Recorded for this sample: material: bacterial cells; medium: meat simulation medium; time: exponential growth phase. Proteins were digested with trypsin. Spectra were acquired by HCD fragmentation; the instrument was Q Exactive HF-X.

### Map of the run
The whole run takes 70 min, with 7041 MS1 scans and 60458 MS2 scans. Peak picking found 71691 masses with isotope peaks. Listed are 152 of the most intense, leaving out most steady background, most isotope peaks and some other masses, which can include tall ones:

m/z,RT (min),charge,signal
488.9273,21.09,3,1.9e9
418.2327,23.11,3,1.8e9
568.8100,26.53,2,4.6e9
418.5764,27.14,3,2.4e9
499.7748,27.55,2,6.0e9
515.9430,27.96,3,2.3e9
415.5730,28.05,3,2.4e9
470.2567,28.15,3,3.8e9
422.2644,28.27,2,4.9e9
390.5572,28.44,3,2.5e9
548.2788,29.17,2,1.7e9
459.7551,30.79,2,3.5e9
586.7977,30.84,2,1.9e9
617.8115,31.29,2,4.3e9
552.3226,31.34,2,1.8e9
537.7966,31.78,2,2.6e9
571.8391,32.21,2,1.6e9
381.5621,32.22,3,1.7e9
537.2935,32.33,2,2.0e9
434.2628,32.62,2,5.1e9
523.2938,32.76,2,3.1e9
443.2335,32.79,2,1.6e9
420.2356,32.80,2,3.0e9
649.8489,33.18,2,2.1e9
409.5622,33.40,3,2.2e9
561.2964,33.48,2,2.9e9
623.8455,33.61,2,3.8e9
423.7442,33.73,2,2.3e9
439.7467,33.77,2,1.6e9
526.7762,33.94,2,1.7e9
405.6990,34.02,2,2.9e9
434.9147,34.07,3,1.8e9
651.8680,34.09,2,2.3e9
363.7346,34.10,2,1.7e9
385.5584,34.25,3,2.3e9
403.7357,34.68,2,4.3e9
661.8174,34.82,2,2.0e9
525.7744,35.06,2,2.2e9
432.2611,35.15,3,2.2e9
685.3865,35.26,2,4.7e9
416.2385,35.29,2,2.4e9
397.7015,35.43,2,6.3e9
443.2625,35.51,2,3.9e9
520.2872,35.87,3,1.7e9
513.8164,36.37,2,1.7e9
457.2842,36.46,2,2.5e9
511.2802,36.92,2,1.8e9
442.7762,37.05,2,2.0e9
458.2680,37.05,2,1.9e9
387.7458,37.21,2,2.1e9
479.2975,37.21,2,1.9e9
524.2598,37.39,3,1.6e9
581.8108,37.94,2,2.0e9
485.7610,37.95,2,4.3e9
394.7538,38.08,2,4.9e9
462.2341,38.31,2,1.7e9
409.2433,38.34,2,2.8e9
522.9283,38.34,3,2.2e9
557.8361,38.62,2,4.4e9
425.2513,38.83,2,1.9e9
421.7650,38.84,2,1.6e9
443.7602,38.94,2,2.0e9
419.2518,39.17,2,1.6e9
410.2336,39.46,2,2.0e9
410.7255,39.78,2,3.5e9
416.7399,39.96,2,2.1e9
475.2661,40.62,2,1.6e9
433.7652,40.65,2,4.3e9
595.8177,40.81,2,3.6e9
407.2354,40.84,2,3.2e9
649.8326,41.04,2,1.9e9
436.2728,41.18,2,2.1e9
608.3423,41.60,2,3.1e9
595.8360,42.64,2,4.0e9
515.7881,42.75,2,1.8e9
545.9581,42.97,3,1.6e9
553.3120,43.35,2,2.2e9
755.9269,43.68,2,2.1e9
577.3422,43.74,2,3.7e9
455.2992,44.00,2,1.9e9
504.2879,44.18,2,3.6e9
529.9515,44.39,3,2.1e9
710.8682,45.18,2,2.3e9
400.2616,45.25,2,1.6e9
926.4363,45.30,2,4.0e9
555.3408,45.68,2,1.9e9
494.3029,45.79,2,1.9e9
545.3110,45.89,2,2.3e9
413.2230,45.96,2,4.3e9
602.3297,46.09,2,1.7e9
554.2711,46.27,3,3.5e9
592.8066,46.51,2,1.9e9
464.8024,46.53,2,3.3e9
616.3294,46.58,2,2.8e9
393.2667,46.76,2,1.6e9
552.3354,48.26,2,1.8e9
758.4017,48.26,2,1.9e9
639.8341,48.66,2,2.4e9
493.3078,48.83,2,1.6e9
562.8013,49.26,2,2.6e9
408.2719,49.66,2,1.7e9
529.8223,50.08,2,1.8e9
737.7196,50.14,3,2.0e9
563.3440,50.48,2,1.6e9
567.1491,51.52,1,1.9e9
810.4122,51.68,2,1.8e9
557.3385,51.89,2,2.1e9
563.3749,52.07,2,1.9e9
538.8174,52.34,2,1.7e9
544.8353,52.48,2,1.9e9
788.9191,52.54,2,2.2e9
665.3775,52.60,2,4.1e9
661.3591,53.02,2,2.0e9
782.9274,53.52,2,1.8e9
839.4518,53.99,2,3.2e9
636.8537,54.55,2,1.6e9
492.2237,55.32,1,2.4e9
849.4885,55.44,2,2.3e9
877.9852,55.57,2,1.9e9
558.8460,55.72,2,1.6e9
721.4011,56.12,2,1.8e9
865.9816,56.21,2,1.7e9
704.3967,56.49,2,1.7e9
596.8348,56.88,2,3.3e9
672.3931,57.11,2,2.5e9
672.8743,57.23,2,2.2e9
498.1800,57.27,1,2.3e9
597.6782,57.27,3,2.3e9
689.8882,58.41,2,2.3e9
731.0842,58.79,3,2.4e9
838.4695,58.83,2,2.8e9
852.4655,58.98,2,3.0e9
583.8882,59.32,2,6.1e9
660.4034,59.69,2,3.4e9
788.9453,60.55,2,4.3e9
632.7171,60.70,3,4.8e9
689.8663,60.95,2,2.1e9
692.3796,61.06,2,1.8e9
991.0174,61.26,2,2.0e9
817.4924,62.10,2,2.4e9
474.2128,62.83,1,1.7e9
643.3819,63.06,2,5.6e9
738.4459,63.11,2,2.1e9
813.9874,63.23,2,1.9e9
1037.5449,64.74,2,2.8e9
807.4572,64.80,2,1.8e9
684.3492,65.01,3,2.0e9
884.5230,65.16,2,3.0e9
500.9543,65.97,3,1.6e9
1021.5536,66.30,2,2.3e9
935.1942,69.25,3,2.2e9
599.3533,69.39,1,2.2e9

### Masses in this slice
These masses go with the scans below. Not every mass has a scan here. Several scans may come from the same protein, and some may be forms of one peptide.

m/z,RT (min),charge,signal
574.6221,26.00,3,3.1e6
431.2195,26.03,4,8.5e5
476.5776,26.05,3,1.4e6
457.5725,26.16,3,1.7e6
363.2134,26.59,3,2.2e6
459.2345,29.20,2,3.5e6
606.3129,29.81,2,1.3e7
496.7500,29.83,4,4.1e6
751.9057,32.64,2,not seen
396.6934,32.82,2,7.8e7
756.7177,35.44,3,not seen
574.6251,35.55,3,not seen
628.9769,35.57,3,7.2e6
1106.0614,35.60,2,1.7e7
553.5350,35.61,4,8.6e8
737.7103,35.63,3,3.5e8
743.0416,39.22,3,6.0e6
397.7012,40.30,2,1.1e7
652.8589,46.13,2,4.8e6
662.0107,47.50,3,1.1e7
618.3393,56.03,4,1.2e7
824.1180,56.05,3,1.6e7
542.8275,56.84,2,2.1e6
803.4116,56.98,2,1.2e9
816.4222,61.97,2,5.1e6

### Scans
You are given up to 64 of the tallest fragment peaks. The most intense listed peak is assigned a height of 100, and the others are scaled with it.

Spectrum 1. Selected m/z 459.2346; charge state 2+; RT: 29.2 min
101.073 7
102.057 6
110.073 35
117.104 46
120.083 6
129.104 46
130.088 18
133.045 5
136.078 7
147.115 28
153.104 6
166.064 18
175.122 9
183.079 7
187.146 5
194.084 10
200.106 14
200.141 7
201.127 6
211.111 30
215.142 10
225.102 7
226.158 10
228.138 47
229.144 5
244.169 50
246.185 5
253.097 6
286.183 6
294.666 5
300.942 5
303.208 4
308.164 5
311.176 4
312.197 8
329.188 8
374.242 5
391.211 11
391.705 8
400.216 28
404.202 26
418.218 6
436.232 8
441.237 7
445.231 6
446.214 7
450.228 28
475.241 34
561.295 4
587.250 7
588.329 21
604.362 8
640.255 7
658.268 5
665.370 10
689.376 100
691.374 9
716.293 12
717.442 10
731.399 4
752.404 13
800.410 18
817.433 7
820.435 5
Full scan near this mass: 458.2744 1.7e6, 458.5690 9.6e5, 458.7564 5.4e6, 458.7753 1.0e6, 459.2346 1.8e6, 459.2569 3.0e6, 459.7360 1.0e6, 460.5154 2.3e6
Best candidate: [Formyl]-HSGYAGGLK 85%
Source protein: Large ribosomal subunit protein uL13 (rplM, A0A1D2KUI6)
Ion assignments: 110.073: Imm-H, 129.104: y1-H2O, 130.088: y1-NH3, 136.078: Imm-Y, 147.115: y1, 166.064: b1, 225.102: a2, 228.138: internal GGL, 229.144: internal GGL 13C, 253.097: b2, 374.242: y4, 450.228: p-H2O^2+, 640.255: b7-H2O, 658.268: b7, 665.370: y7, 752.404: y8

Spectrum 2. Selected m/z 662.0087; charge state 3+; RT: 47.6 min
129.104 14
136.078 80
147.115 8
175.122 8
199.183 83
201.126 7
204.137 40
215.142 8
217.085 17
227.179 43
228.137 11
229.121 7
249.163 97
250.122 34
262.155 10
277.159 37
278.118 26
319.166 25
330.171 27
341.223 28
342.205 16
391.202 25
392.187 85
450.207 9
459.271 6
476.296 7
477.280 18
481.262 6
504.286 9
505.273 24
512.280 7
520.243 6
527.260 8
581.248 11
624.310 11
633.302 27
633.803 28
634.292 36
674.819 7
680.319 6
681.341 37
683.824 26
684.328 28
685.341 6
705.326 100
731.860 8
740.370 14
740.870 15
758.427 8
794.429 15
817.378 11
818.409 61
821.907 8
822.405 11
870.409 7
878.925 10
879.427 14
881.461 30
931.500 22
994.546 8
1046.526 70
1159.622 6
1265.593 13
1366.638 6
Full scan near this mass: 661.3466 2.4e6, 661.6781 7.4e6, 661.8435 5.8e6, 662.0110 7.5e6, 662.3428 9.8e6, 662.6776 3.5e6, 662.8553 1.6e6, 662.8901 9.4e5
Best candidate: no confident match

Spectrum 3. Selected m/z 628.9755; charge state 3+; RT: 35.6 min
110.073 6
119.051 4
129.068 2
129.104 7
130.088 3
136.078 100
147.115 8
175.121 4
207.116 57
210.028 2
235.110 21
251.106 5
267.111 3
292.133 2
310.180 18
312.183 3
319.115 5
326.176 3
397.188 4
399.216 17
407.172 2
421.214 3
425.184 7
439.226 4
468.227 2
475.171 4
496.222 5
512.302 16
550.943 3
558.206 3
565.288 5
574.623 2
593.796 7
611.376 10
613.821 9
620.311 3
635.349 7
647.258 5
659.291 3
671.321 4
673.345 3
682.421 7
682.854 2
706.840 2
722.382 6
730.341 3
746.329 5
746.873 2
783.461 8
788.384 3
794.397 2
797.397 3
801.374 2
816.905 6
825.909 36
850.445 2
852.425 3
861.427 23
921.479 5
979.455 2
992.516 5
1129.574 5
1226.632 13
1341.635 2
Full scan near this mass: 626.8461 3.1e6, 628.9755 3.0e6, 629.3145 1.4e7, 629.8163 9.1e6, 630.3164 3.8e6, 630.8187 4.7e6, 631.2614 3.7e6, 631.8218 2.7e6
Best candidate: YAGTEHPHAAQSPVEYK 99%
Source protein: Large ribosomal subunit protein uL13 (rplM, A0A1D2KUI6)
Ion assignments: 110.073: Imm-H, 129.068: internal AG, 129.104: y1-H2O, 130.088: y1-NH3, 136.078: Imm-Y, 147.115: y1, 207.116: a2, 235.110: b2, 267.111: internal EH, 292.133: b3, 310.180: y2, 326.176: internal PVE, 421.214: y3-H2O, 425.184: internal GTEH, 439.226: y3, 550.943: y15^3+, 565.288: y10^2+, 574.623: y16^3+, 613.821: y11^2+, 635.349: y5, 659.291: b6, 673.345: y12-H2O^2+, 722.382: y6, 746.873: y13^2+, 797.397: y14^2+, 816.905: y15-H2O^2+, 825.909: y15^2+, 850.445: y7, 852.425: y16-H2O^2+, 861.427: y16^2+, 921.479: y8, 992.516: y9, 1129.574: y10, 1226.632: y11

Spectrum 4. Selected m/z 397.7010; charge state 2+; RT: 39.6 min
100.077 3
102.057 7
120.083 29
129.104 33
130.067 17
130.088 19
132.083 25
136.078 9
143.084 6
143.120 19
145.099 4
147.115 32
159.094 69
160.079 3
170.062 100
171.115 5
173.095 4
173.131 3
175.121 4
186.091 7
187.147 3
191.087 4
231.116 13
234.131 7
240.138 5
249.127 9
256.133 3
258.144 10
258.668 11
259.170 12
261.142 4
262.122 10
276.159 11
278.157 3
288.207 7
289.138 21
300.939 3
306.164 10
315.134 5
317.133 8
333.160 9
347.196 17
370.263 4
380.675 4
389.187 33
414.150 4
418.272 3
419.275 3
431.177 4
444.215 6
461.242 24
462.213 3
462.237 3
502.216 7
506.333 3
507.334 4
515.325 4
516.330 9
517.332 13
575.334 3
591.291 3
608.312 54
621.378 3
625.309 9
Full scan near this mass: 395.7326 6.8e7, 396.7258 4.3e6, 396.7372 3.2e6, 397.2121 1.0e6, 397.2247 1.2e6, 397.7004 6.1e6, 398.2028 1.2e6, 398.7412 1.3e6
Best candidate: no confident match

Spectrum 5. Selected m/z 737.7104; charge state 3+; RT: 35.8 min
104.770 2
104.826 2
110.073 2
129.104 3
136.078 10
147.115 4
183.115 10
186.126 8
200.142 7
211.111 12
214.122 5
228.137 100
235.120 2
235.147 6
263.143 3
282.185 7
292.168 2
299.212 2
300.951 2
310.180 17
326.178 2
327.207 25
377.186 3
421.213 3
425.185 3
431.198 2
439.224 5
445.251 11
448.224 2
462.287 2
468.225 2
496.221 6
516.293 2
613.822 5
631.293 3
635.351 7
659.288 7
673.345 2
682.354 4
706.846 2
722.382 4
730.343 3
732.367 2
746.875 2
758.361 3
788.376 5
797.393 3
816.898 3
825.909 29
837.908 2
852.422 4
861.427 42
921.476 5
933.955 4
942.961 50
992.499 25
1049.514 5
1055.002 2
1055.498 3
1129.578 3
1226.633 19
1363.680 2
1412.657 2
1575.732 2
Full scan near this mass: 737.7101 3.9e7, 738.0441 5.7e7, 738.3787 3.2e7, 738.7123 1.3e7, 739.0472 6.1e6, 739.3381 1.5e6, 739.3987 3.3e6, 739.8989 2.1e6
Relative to scan 3, this peptide measures about 326.20 Da heavier. Shared peaks include scan 3's y8, y10, y11, y11^2+, y13^2+, y14^2+, y15^2+ and y16^2+.
Best candidate: LNVYAGTEHPHAAQSPVEYK 99%
Source protein: Large ribosomal subunit protein uL13 (rplM, A0A1D2KUI6)
Ion assignments: 110.073: Imm-H, 129.104: y1-H2O, 136.078: Imm-Y, 147.115: y1, 186.126: internal NV-CO, 200.142: a2, 211.111: b2-NH3, 214.122: internal NV, 228.137: b2, 235.120: internal HP, 235.147: internal VY-CO, 263.143: internal VY, 292.168: y2-H2O, 299.212: a3, 310.180: y2, 326.178: internal PVE, 327.207: b3, 377.186: internal NVY, 421.213: y3-H2O, 425.185: internal GTEH, 439.224: y3, 448.224: internal NVYA, 613.822: y11^2+, 635.351: y5, 673.345: y12-H2O^2+, 682.354: y12^2+, 722.382: y6, 746.875: y13^2+, 797.393: y14^2+, 816.898: y15-H2O^2+, 825.909: y15^2+, 852.422: y16-H2O^2+, 861.427: y16^2+, 921.476: y8, 933.955: y17-H2O^2+, 942.961: y17^2+, 1049.514: y19^2+, 1129.578: y10, 1226.633: y11

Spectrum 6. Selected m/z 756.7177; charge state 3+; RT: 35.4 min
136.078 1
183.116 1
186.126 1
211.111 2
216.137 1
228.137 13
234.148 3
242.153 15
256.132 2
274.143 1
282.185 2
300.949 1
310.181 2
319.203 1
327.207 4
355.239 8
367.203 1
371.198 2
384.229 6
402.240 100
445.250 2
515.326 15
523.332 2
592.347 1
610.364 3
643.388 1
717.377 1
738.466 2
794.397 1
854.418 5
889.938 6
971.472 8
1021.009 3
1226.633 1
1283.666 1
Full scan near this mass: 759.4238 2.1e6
Best candidate: LNVYAGTEH[Carbamidomethyl]PHAAQSPVEYK 20%; LNVYAGTEHPH[Carbamidomethyl]AAQSPVEYK 10%
Source protein: Large ribosomal subunit protein uL13 (rplM, A0A1D2KUI6), if the peptide is right
Ion assignments for the leading candidate: 136.078: Imm-Y, 211.111: b2-NH3, 228.137: b2, 310.181: y2, 327.207: b3, 854.418: y15^2+, 889.938: y16^2+, 971.472: y17^2+, 1021.009: y18^2+, 1226.633: y11

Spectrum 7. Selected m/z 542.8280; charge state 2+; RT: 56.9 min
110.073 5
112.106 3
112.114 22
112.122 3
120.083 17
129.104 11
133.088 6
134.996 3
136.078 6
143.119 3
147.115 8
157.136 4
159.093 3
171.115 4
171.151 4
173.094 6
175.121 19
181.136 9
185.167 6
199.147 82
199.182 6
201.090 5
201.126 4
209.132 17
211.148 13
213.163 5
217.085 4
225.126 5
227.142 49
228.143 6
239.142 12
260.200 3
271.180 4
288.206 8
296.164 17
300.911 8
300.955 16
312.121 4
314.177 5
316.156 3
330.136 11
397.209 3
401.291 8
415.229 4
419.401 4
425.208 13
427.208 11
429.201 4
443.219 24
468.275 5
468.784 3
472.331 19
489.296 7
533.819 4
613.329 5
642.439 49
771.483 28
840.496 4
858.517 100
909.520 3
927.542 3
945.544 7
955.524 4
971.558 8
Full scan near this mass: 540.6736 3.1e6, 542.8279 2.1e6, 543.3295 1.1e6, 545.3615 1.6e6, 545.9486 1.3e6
Best candidate: [Delta:H(2)C(2)]-LSSEVAAILR 85%
Source protein: Large ribosomal subunit protein uL13 (rplM, A0A1D2KUI6)
Ion assignments: 112.114: a1, 143.119: internal VA-CO, 171.115: internal VA, 175.121: y1, 199.147: a2, 209.132: b2-H2O, 217.085: internal SE, 227.142: b2, 228.143: b2 13C, 271.180: y2-NH3, 288.206: y2, 296.164: b3-H2O, 314.177: b3, 316.156: internal SEV, 401.291: y3, 425.208: b4-H2O, 443.219: b4, 472.331: y4, 533.819: p-H2O^2+, 613.329: b6, 642.439: y6, 771.483: y7, 858.517: y8, 927.542: y9-H2O, 945.544: y9

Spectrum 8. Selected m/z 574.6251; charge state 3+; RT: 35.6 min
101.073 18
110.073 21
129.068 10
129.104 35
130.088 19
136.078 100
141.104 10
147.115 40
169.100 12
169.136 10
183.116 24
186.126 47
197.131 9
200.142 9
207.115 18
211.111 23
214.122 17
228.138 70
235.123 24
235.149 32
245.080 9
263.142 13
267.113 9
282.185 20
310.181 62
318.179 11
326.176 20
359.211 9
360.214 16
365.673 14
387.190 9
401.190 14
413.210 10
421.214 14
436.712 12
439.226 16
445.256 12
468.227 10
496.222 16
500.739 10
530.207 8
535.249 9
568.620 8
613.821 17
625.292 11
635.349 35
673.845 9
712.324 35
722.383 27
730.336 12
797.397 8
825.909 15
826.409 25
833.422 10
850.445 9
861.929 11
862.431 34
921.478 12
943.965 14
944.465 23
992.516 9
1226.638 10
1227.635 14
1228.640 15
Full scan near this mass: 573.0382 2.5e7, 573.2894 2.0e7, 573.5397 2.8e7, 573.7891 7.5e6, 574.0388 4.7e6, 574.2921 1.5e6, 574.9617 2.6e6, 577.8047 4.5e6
Against scan 3, this peptide measures about 163.05 Da lighter. Shared peaks include that scan's y6, y7, y8, y9, y11, y11^2+, y14^2+ and y15^2+.
Best candidate: AGTEHPHAAQSPVEYK 99%
Source protein: Large ribosomal subunit protein uL13 (rplM, A0A1D2KUI6)
Ion assignments: 101.073: a2, 110.073: Imm-H, 129.068: b2, 129.104: y1-H2O, 130.088: y1-NH3, 136.078: Imm-Y, 147.115: y1, 169.136: internal PV-CO, 197.131: internal PV, 211.111: y3-H2O^2+, 235.123: internal HP, 267.113: internal EH, 310.181: y2, 318.179: y5^2+, 326.176: internal PVE, 365.673: b7^2+, 401.190: b8^2+, 413.210: internal SPVE, 421.214: y3-H2O, 436.712: b9^2+, 439.226: y3, 468.227: a5, 496.222: b5, 500.739: b10^2+, 535.249: b11-H2O^2+, 568.620: p-H2O^3+, 613.821: y11^2+, 635.349: y5, 673.845: y12-NH3^2+, 712.324: b7-H2O, 722.383: y6, 730.336: b7, 797.397: y14^2+, 825.909: y15^2+, 826.409: y15^2+ 13C, 833.422: y7-NH3, 850.445: y7, 921.478: y8, 992.516: y9, 1226.638: y11, 1227.635: y11 13C, 1228.640: y11 13C2

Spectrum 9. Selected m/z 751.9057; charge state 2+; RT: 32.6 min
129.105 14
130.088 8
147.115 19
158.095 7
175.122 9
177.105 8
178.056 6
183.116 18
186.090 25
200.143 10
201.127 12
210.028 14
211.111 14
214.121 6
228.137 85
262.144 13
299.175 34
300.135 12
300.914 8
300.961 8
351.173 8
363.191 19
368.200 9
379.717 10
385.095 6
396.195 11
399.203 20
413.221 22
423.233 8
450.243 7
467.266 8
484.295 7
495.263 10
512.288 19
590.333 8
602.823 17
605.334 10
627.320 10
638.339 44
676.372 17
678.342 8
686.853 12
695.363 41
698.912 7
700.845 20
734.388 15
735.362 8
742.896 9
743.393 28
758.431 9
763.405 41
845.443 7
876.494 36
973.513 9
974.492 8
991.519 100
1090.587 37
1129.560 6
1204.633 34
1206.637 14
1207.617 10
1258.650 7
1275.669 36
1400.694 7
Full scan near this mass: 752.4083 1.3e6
Best candidate: INANVDLSANKTDK 99%
Source protein: Cell division protein FtsX (ftsX, A0A2X0RF48)
Ion assignments: 129.105: y1-H2O, 130.088: y1-NH3, 147.115: y1, 158.095: internal NA-CO, 183.116: internal LS-H2O, 186.090: internal NA, 200.143: a2, 201.127: internal LS, 211.111: b2-NH3, 214.121: internal NV, 228.137: b2, 262.144: y2, 299.175: b3, 300.135: internal NAN, 363.191: y3, 396.195: b4-NH3, 399.203: internal NANV, 413.221: b4, 484.295: a5, 495.263: b5-NH3, 512.288: b5, 602.823: y11^2+, 605.334: y5, 627.320: b6, 638.339: y12^2+, 676.372: y6, 686.853: y13-NH3^2+, 695.363: y13^2+, 742.896: p-H2O^2+, 743.393: p-NH3^2+, 763.405: y7, 876.494: y8, 973.513: y9-H2O, 974.492: y9-NH3, 991.519: y9, 1090.587: y10, 1204.633: y11, 1258.650: y12-NH3, 1275.669: y12

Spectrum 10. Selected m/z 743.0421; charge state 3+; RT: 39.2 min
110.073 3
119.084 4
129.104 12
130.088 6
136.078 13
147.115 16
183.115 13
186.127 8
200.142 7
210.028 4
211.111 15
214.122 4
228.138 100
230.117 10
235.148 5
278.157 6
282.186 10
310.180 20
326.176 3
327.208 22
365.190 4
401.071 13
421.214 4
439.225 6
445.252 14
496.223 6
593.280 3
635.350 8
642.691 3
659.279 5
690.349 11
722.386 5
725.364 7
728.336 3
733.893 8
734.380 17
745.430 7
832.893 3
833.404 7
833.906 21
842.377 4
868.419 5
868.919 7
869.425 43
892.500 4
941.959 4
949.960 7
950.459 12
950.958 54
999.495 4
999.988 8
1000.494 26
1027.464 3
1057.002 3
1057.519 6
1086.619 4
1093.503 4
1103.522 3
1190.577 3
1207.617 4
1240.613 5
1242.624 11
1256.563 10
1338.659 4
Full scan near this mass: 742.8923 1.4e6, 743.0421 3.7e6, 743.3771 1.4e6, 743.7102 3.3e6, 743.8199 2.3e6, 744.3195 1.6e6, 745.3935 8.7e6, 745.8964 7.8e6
Best candidate: LNVYAGTEHPH[Oxidation]AAQSPVEYK 45%; LNVYAGTEHP[Oxidation]HAAQSPVEYK 25%
Source protein: Large ribosomal subunit protein uL13 (rplM, A0A1D2KUI6), if the peptide is right
Ion assignments for the leading candidate: 110.073: Imm-H, 129.104: y1-H2O, 130.088: y1-NH3, 136.078: Imm-Y, 147.115: y1, 186.127: internal NV-CO, 200.142: a2, 211.111: b2-NH3, 214.122: internal NV, 228.138: b2, 230.117: internal AGT, 310.180: y2, 326.176: internal PVE, 327.208: b3, 421.214: y3-H2O, 439.225: y3, 635.350: y5, 690.349: y12^2+, 722.386: y6, 833.906: y15^2+, 869.425: y16^2+, 941.959: y17-H2O^2+, 950.459: b18-H2O^2+, 950.958: y17^2+, 1000.494: y18^2+, 1057.519: y19^2+, 1242.624: y11

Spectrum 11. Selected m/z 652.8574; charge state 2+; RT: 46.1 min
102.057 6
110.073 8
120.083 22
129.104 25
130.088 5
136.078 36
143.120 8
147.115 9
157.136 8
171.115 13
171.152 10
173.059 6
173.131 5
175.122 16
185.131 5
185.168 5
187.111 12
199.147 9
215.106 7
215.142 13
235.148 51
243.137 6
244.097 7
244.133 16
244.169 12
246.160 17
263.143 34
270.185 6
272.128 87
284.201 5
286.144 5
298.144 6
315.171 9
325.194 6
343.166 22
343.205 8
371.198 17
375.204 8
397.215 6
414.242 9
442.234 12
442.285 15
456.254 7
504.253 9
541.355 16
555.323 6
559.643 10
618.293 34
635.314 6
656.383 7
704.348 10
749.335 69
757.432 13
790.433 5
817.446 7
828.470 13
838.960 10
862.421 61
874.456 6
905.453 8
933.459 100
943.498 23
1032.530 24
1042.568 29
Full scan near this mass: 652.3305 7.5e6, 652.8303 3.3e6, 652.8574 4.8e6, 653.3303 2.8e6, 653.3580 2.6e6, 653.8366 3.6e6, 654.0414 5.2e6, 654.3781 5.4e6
Best candidate: YVVDATDVPLGR 99%
Source protein: Large ribosomal subunit protein uL13 (rplM, A0A1D2KUI6)
Ion assignments: 136.078: Imm-Y, 175.122: y1, 235.148: a2, 263.143: b2, 286.144: internal VDA, 442.285: y4, 541.355: y5, 656.383: y6, 757.432: y7, 828.470: y8, 943.498: y9, 1042.568: y10

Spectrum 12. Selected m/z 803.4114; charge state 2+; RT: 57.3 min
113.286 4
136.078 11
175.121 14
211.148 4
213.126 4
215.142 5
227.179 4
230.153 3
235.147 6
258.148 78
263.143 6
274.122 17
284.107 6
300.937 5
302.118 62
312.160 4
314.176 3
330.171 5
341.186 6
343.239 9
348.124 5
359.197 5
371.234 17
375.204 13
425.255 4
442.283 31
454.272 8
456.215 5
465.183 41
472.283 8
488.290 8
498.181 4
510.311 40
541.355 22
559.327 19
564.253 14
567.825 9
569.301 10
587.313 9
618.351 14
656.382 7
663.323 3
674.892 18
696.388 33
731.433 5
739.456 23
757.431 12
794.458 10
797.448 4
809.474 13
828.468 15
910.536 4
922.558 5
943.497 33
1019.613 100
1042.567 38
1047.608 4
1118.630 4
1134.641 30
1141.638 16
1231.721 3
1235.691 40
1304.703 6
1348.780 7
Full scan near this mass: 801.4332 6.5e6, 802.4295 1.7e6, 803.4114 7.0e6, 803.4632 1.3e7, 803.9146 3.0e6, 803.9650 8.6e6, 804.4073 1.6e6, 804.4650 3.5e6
Compared with scan 11, this peptide measures about 301.11 Da heavier. The peaks in common include that scan's y1, y4, y5, y6, y7, y8, y9 and y10. Shifted by that mass: scan 11's b2 to 564.253 (b4 here).
Best candidate: DWYVVDATDVPLGR 99%
Source protein: Large ribosomal subunit protein uL13 (rplM, A0A1D2KUI6)
Ion assignments: 136.078: Imm-Y, 175.121: y1, 274.122: a2, 284.107: b2-H2O, 302.118: b2, 312.160: internal DVP, 314.176: internal VVD, 425.255: y4-NH3, 442.283: y4, 465.183: b3, 541.355: y5, 564.253: b4, 656.382: y6, 663.323: b5, 757.431: y7, 828.468: y8, 943.497: y9, 1042.567: y10, 1141.638: y11, 1304.703: y12
Apparently also in the isolation window: SGLLTDPLLHAIAER (2+, m/z 803.46): 258.148: b3, 371.234: b4, 375.204: y3, 472.283: b5, 488.290: y4, 559.327: y5, 587.313: b6, 696.388: y6, 797.448: b8, 809.474: y7, 910.536: b9, 922.558: y8, 1019.613: y9, 1118.630: b11, 1134.641: y10, 1231.721: b12, 1235.691: y11, 1348.780: y12

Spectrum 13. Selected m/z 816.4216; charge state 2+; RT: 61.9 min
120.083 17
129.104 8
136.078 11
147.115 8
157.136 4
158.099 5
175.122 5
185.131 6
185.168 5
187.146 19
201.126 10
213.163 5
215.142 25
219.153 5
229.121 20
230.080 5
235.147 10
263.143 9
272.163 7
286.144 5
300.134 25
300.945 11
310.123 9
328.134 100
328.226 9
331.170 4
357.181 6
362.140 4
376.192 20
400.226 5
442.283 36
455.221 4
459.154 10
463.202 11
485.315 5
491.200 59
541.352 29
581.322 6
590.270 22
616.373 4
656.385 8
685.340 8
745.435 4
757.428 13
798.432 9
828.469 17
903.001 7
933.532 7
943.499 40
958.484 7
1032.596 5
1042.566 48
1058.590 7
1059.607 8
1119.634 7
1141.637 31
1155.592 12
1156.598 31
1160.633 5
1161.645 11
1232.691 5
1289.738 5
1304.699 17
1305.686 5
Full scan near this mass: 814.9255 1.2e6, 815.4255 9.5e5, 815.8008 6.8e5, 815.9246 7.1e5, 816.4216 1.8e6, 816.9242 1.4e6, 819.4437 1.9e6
Against scan 12, this peptide measures about 26.02 Da heavier. The peaks in common include that scan's y5, y6, y7, y8, y9, y10, y11 and y12. Shifted by that mass: that scan's b2 to 328.134, b3 to 491.200, b4 to 590.270.
Best candidate: [Delta:H(2)C(2)]-DWYVVDATDVPLGR 85%
Source protein: Large ribosomal subunit protein uL13 (rplM, A0A1D2KUI6)
Ion assignments: 136.078: Imm-Y, 175.122: y1, 235.147: internal YV-CO, 263.143: internal YV, 286.144: internal VDA, 310.123: b2-H2O, 328.134: b2, 442.283: y4, 463.202: a3, 491.200: b3, 541.352: y5, 590.270: b4, 656.385: y6, 757.428: y7, 828.469: y8, 943.499: y9, 1042.566: y10, 1141.637: y11, 1304.699: y12

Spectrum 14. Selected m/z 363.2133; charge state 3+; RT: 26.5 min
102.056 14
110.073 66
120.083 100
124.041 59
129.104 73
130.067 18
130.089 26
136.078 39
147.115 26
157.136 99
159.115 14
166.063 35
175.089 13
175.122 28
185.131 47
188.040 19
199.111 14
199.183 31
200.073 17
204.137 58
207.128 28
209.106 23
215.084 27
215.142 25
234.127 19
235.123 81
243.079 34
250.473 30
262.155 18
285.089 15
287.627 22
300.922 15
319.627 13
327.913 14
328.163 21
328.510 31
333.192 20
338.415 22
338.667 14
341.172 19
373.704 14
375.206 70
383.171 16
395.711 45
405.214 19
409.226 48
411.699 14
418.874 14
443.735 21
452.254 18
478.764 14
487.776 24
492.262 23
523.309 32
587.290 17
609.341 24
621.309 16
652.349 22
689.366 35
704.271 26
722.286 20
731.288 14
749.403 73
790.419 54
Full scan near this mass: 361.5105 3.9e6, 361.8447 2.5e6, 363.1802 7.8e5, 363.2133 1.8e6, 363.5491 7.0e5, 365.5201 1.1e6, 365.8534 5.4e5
Best candidate: IALTGNKADGK 99%
Source protein: Large ribosomal subunit protein uL13 (rplM, A0A1D2KUI6)
Ion assignments: 129.104: y1-H2O, 130.089: y1-NH3, 147.115: y1, 157.136: a2, 185.131: b2, 204.137: y2, 395.711: y8^2+, 452.254: y9^2+, 478.764: y10-H2O^2+, 487.776: y10^2+, 689.366: y7, 790.419: y8

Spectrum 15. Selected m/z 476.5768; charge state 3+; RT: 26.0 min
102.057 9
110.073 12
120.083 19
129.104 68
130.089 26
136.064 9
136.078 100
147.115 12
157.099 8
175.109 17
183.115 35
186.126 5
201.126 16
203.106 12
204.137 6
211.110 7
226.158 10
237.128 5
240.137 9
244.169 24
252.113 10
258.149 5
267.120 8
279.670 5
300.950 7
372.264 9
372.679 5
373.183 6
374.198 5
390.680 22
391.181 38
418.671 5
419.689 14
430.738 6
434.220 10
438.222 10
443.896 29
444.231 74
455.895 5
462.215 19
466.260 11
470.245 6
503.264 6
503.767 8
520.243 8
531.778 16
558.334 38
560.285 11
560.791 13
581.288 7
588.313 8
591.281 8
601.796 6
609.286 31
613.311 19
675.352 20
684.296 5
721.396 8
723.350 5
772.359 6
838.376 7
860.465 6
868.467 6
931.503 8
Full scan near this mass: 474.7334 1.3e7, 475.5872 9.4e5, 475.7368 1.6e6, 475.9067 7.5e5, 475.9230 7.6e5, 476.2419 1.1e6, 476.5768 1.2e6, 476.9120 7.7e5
Best candidate: TTYMAK[Carbamidomethyl]SGEVQR 75%
Source protein: Large ribosomal subunit protein uL13 (rplM, A0A1D2KUI6), if the peptide is right
Ion assignments: 102.057: Imm-E, 136.078: Imm-Y, 175.109: a2, 203.106: b2, 430.738: y7^2+, 466.260: y8^2+, 531.778: y9^2+, 588.313: y5, 613.311: y10^2+, 675.352: y6, 860.465: y7, 931.503: y8

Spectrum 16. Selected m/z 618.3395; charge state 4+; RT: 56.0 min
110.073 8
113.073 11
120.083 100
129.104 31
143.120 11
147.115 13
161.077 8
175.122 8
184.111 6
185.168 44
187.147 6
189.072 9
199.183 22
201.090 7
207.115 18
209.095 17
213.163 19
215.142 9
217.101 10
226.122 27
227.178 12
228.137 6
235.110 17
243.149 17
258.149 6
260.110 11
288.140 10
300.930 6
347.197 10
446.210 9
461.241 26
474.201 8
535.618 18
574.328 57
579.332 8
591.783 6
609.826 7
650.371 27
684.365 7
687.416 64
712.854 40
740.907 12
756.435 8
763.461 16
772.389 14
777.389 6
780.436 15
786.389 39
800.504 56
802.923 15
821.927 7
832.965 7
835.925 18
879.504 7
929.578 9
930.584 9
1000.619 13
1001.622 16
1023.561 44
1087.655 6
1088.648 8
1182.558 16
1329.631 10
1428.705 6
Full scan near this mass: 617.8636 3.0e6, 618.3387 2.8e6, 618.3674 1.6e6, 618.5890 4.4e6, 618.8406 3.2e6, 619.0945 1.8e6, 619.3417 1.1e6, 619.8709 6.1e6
Best candidate: NKPTFTPHIDTGDFVIIINAEK 90%
Source protein: Large ribosomal subunit protein uL13 (rplM, A0A1D2KUI6)
Ion assignments: 110.073: Imm-H, 113.073: b2-H2O^2+, 120.083: Imm-F, 129.104: y1-H2O, 147.115: y1, 226.122: b2-NH3, 243.149: b2, 258.149: y2-H2O, 347.197: y3, 461.241: y4, 574.328: y5, 687.416: y6, 712.854: b13^2+, 777.389: b14-H2O^2+, 786.389: b14^2+, 800.504: y7, 835.925: b15^2+

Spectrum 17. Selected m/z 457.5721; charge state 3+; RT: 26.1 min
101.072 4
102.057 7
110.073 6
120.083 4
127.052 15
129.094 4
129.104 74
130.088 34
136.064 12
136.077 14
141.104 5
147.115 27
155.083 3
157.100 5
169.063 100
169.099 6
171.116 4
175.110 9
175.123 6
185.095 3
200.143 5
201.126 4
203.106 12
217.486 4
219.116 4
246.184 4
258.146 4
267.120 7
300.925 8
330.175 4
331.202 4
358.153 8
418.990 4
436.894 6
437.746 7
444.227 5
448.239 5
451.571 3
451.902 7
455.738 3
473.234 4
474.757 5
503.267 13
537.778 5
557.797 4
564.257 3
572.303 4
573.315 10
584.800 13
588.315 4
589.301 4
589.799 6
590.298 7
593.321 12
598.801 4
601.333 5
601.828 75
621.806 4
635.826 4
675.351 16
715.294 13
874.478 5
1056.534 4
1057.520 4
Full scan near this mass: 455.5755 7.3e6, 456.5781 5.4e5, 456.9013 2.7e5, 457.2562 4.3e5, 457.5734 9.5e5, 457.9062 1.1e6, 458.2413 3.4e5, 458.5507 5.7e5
Best candidate: TTYMAKSGEVQR 90%
Source protein: Large ribosomal subunit protein uL13 (rplM, A0A1D2KUI6)
Ion assignments: 101.072: Imm-Q, 102.057: Imm-E, 136.077: Imm-Y, 175.110: a2, 175.123: y1, 185.095: b2-H2O, 203.106: b2, 437.746: y8^2+, 503.267: y9^2+, 584.800: y10^2+, 588.315: y5, 675.351: y6, 874.478: y8

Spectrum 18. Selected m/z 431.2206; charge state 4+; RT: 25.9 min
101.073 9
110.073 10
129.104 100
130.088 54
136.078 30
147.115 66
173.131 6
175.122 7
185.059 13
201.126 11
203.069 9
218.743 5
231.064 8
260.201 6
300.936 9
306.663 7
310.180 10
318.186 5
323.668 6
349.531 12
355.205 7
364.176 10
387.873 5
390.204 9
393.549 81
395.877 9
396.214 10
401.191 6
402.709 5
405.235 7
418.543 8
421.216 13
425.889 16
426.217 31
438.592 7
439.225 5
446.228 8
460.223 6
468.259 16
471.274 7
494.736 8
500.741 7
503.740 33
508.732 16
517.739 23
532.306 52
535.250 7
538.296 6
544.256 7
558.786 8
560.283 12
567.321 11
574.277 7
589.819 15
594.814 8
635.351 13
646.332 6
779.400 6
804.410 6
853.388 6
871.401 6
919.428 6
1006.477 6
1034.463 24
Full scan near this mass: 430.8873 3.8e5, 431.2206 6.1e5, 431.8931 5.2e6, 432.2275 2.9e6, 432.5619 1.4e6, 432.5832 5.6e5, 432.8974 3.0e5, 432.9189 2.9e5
The same neutral mass as scan 8, at another charge, but 10 min earlier. The peaks in common include scan 8's b8^2+, b10^2+, y1, y2, y3 and y5.
Best candidate: AGTEHPHAAQSPVEYK 90%
Source protein: Large ribosomal subunit protein uL13 (rplM, A0A1D2KUI6)
Ion assignments: 101.073: a2, 110.073: Imm-H, 129.104: y1-H2O, 130.088: y1-NH3, 136.078: Imm-Y, 147.115: y1, 310.180: y2, 401.191: b8^2+, 421.216: y3-H2O, 439.225: y3, 500.741: b10^2+, 535.250: b11-H2O^2+, 538.296: y4, 544.256: b11^2+, 635.351: y5

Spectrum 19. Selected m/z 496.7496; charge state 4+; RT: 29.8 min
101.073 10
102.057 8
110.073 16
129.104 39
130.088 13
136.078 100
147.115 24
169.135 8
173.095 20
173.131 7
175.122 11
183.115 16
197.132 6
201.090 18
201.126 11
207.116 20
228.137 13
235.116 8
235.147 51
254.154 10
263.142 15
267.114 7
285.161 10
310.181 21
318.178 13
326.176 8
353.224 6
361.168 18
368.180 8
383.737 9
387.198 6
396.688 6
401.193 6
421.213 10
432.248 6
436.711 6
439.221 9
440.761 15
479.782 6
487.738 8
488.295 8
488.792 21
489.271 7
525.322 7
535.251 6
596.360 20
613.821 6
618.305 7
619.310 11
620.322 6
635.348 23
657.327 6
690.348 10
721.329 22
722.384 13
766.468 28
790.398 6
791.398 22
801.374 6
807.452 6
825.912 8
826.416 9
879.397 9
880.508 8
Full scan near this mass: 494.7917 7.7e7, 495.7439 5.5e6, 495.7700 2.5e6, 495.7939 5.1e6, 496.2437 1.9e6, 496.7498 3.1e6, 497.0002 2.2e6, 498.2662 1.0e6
Compared with scan 3, the neutral mass is about 99.06 Da heavier. The peaks in common include that scan's y1, y2, y3, y5, y6, y11^2+ and y15^2+.
Best candidate: VYAGTEHPHAAQSPVEYK 90%
Source protein: Large ribosomal subunit protein uL13 (rplM, A0A1D2KUI6)
Ion assignments: 101.073: Imm-Q, 102.057: Imm-E, 110.073: Imm-H, 129.104: y1-H2O, 130.088: y1-NH3, 136.078: Imm-Y, 147.115: y1, 235.147: a2, 263.142: b2, 310.181: y2, 318.178: y5^2+, 326.176: internal PVE, 421.213: y3-H2O, 439.221: y3, 487.738: b9-H2O^2+, 613.821: y11^2+, 635.348: y5, 722.384: y6, 825.912: y15^2+, 826.416: y15^2+ 13C

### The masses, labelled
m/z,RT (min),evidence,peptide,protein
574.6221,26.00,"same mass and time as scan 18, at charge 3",AGTEHPHAAQSPVEYK,rplM
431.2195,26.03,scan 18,AGTEHPHAAQSPVEYK,rplM
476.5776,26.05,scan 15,TTYMAK[Carbamidomethyl]SGEVQR (uncertain),"rplM, if the peptide is right"
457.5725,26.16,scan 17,TTYMAKSGEVQR,rplM
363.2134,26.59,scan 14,IALTGNKADGK,rplM
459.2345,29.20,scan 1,[Formyl]-HSGYAGGLK,rplM
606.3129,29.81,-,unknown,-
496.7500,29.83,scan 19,VYAGTEHPHAAQSPVEYK,rplM
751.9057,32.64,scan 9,INANVDLSANKTDK,ftsX
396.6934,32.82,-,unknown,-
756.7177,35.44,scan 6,LNVYAGTEH[Carbamidomethyl]PHAAQSPVEYK (only a guess),"rplM, if the peptide is right"
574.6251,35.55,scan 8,AGTEHPHAAQSPVEYK,rplM
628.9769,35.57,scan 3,YAGTEHPHAAQSPVEYK,rplM
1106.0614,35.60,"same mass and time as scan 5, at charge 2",LNVYAGTEHPHAAQSPVEYK,rplM
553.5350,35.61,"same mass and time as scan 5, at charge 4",LNVYAGTEHPHAAQSPVEYK,rplM
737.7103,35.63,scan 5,LNVYAGTEHPHAAQSPVEYK,rplM
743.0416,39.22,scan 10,LNVYAGTEHPH[Oxidation]AAQSPVEYK (only a guess),"rplM, if the peptide is right"
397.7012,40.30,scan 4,unknown,-
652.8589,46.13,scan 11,YVVDATDVPLGR,rplM
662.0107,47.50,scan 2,unknown,-
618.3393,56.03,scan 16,NKPTFTPHIDTGDFVIIINAEK,rplM
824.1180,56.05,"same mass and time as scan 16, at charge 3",NKPTFTPHIDTGDFVIIINAEK,rplM
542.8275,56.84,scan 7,[Delta:H(2)C(2)]-LSSEVAAILR,rplM
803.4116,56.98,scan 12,DWYVVDATDVPLGR,rplM
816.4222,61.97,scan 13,[Delta:H(2)C(2)]-DWYVVDATDVPLGR,rplM

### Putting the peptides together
- Scans 1, 3, 5, 7, 8, 11, 12, 13, 14, 16, 17, 18 and 19: 11 peptides of Large ribosomal subunit protein uL13 (rplM, A0A1D2KUI6). These scans cover residues 3-38, 41-73, 78-86 and 123-142 of its 145 residues. Scans 6, 10 and 15 may belong here too.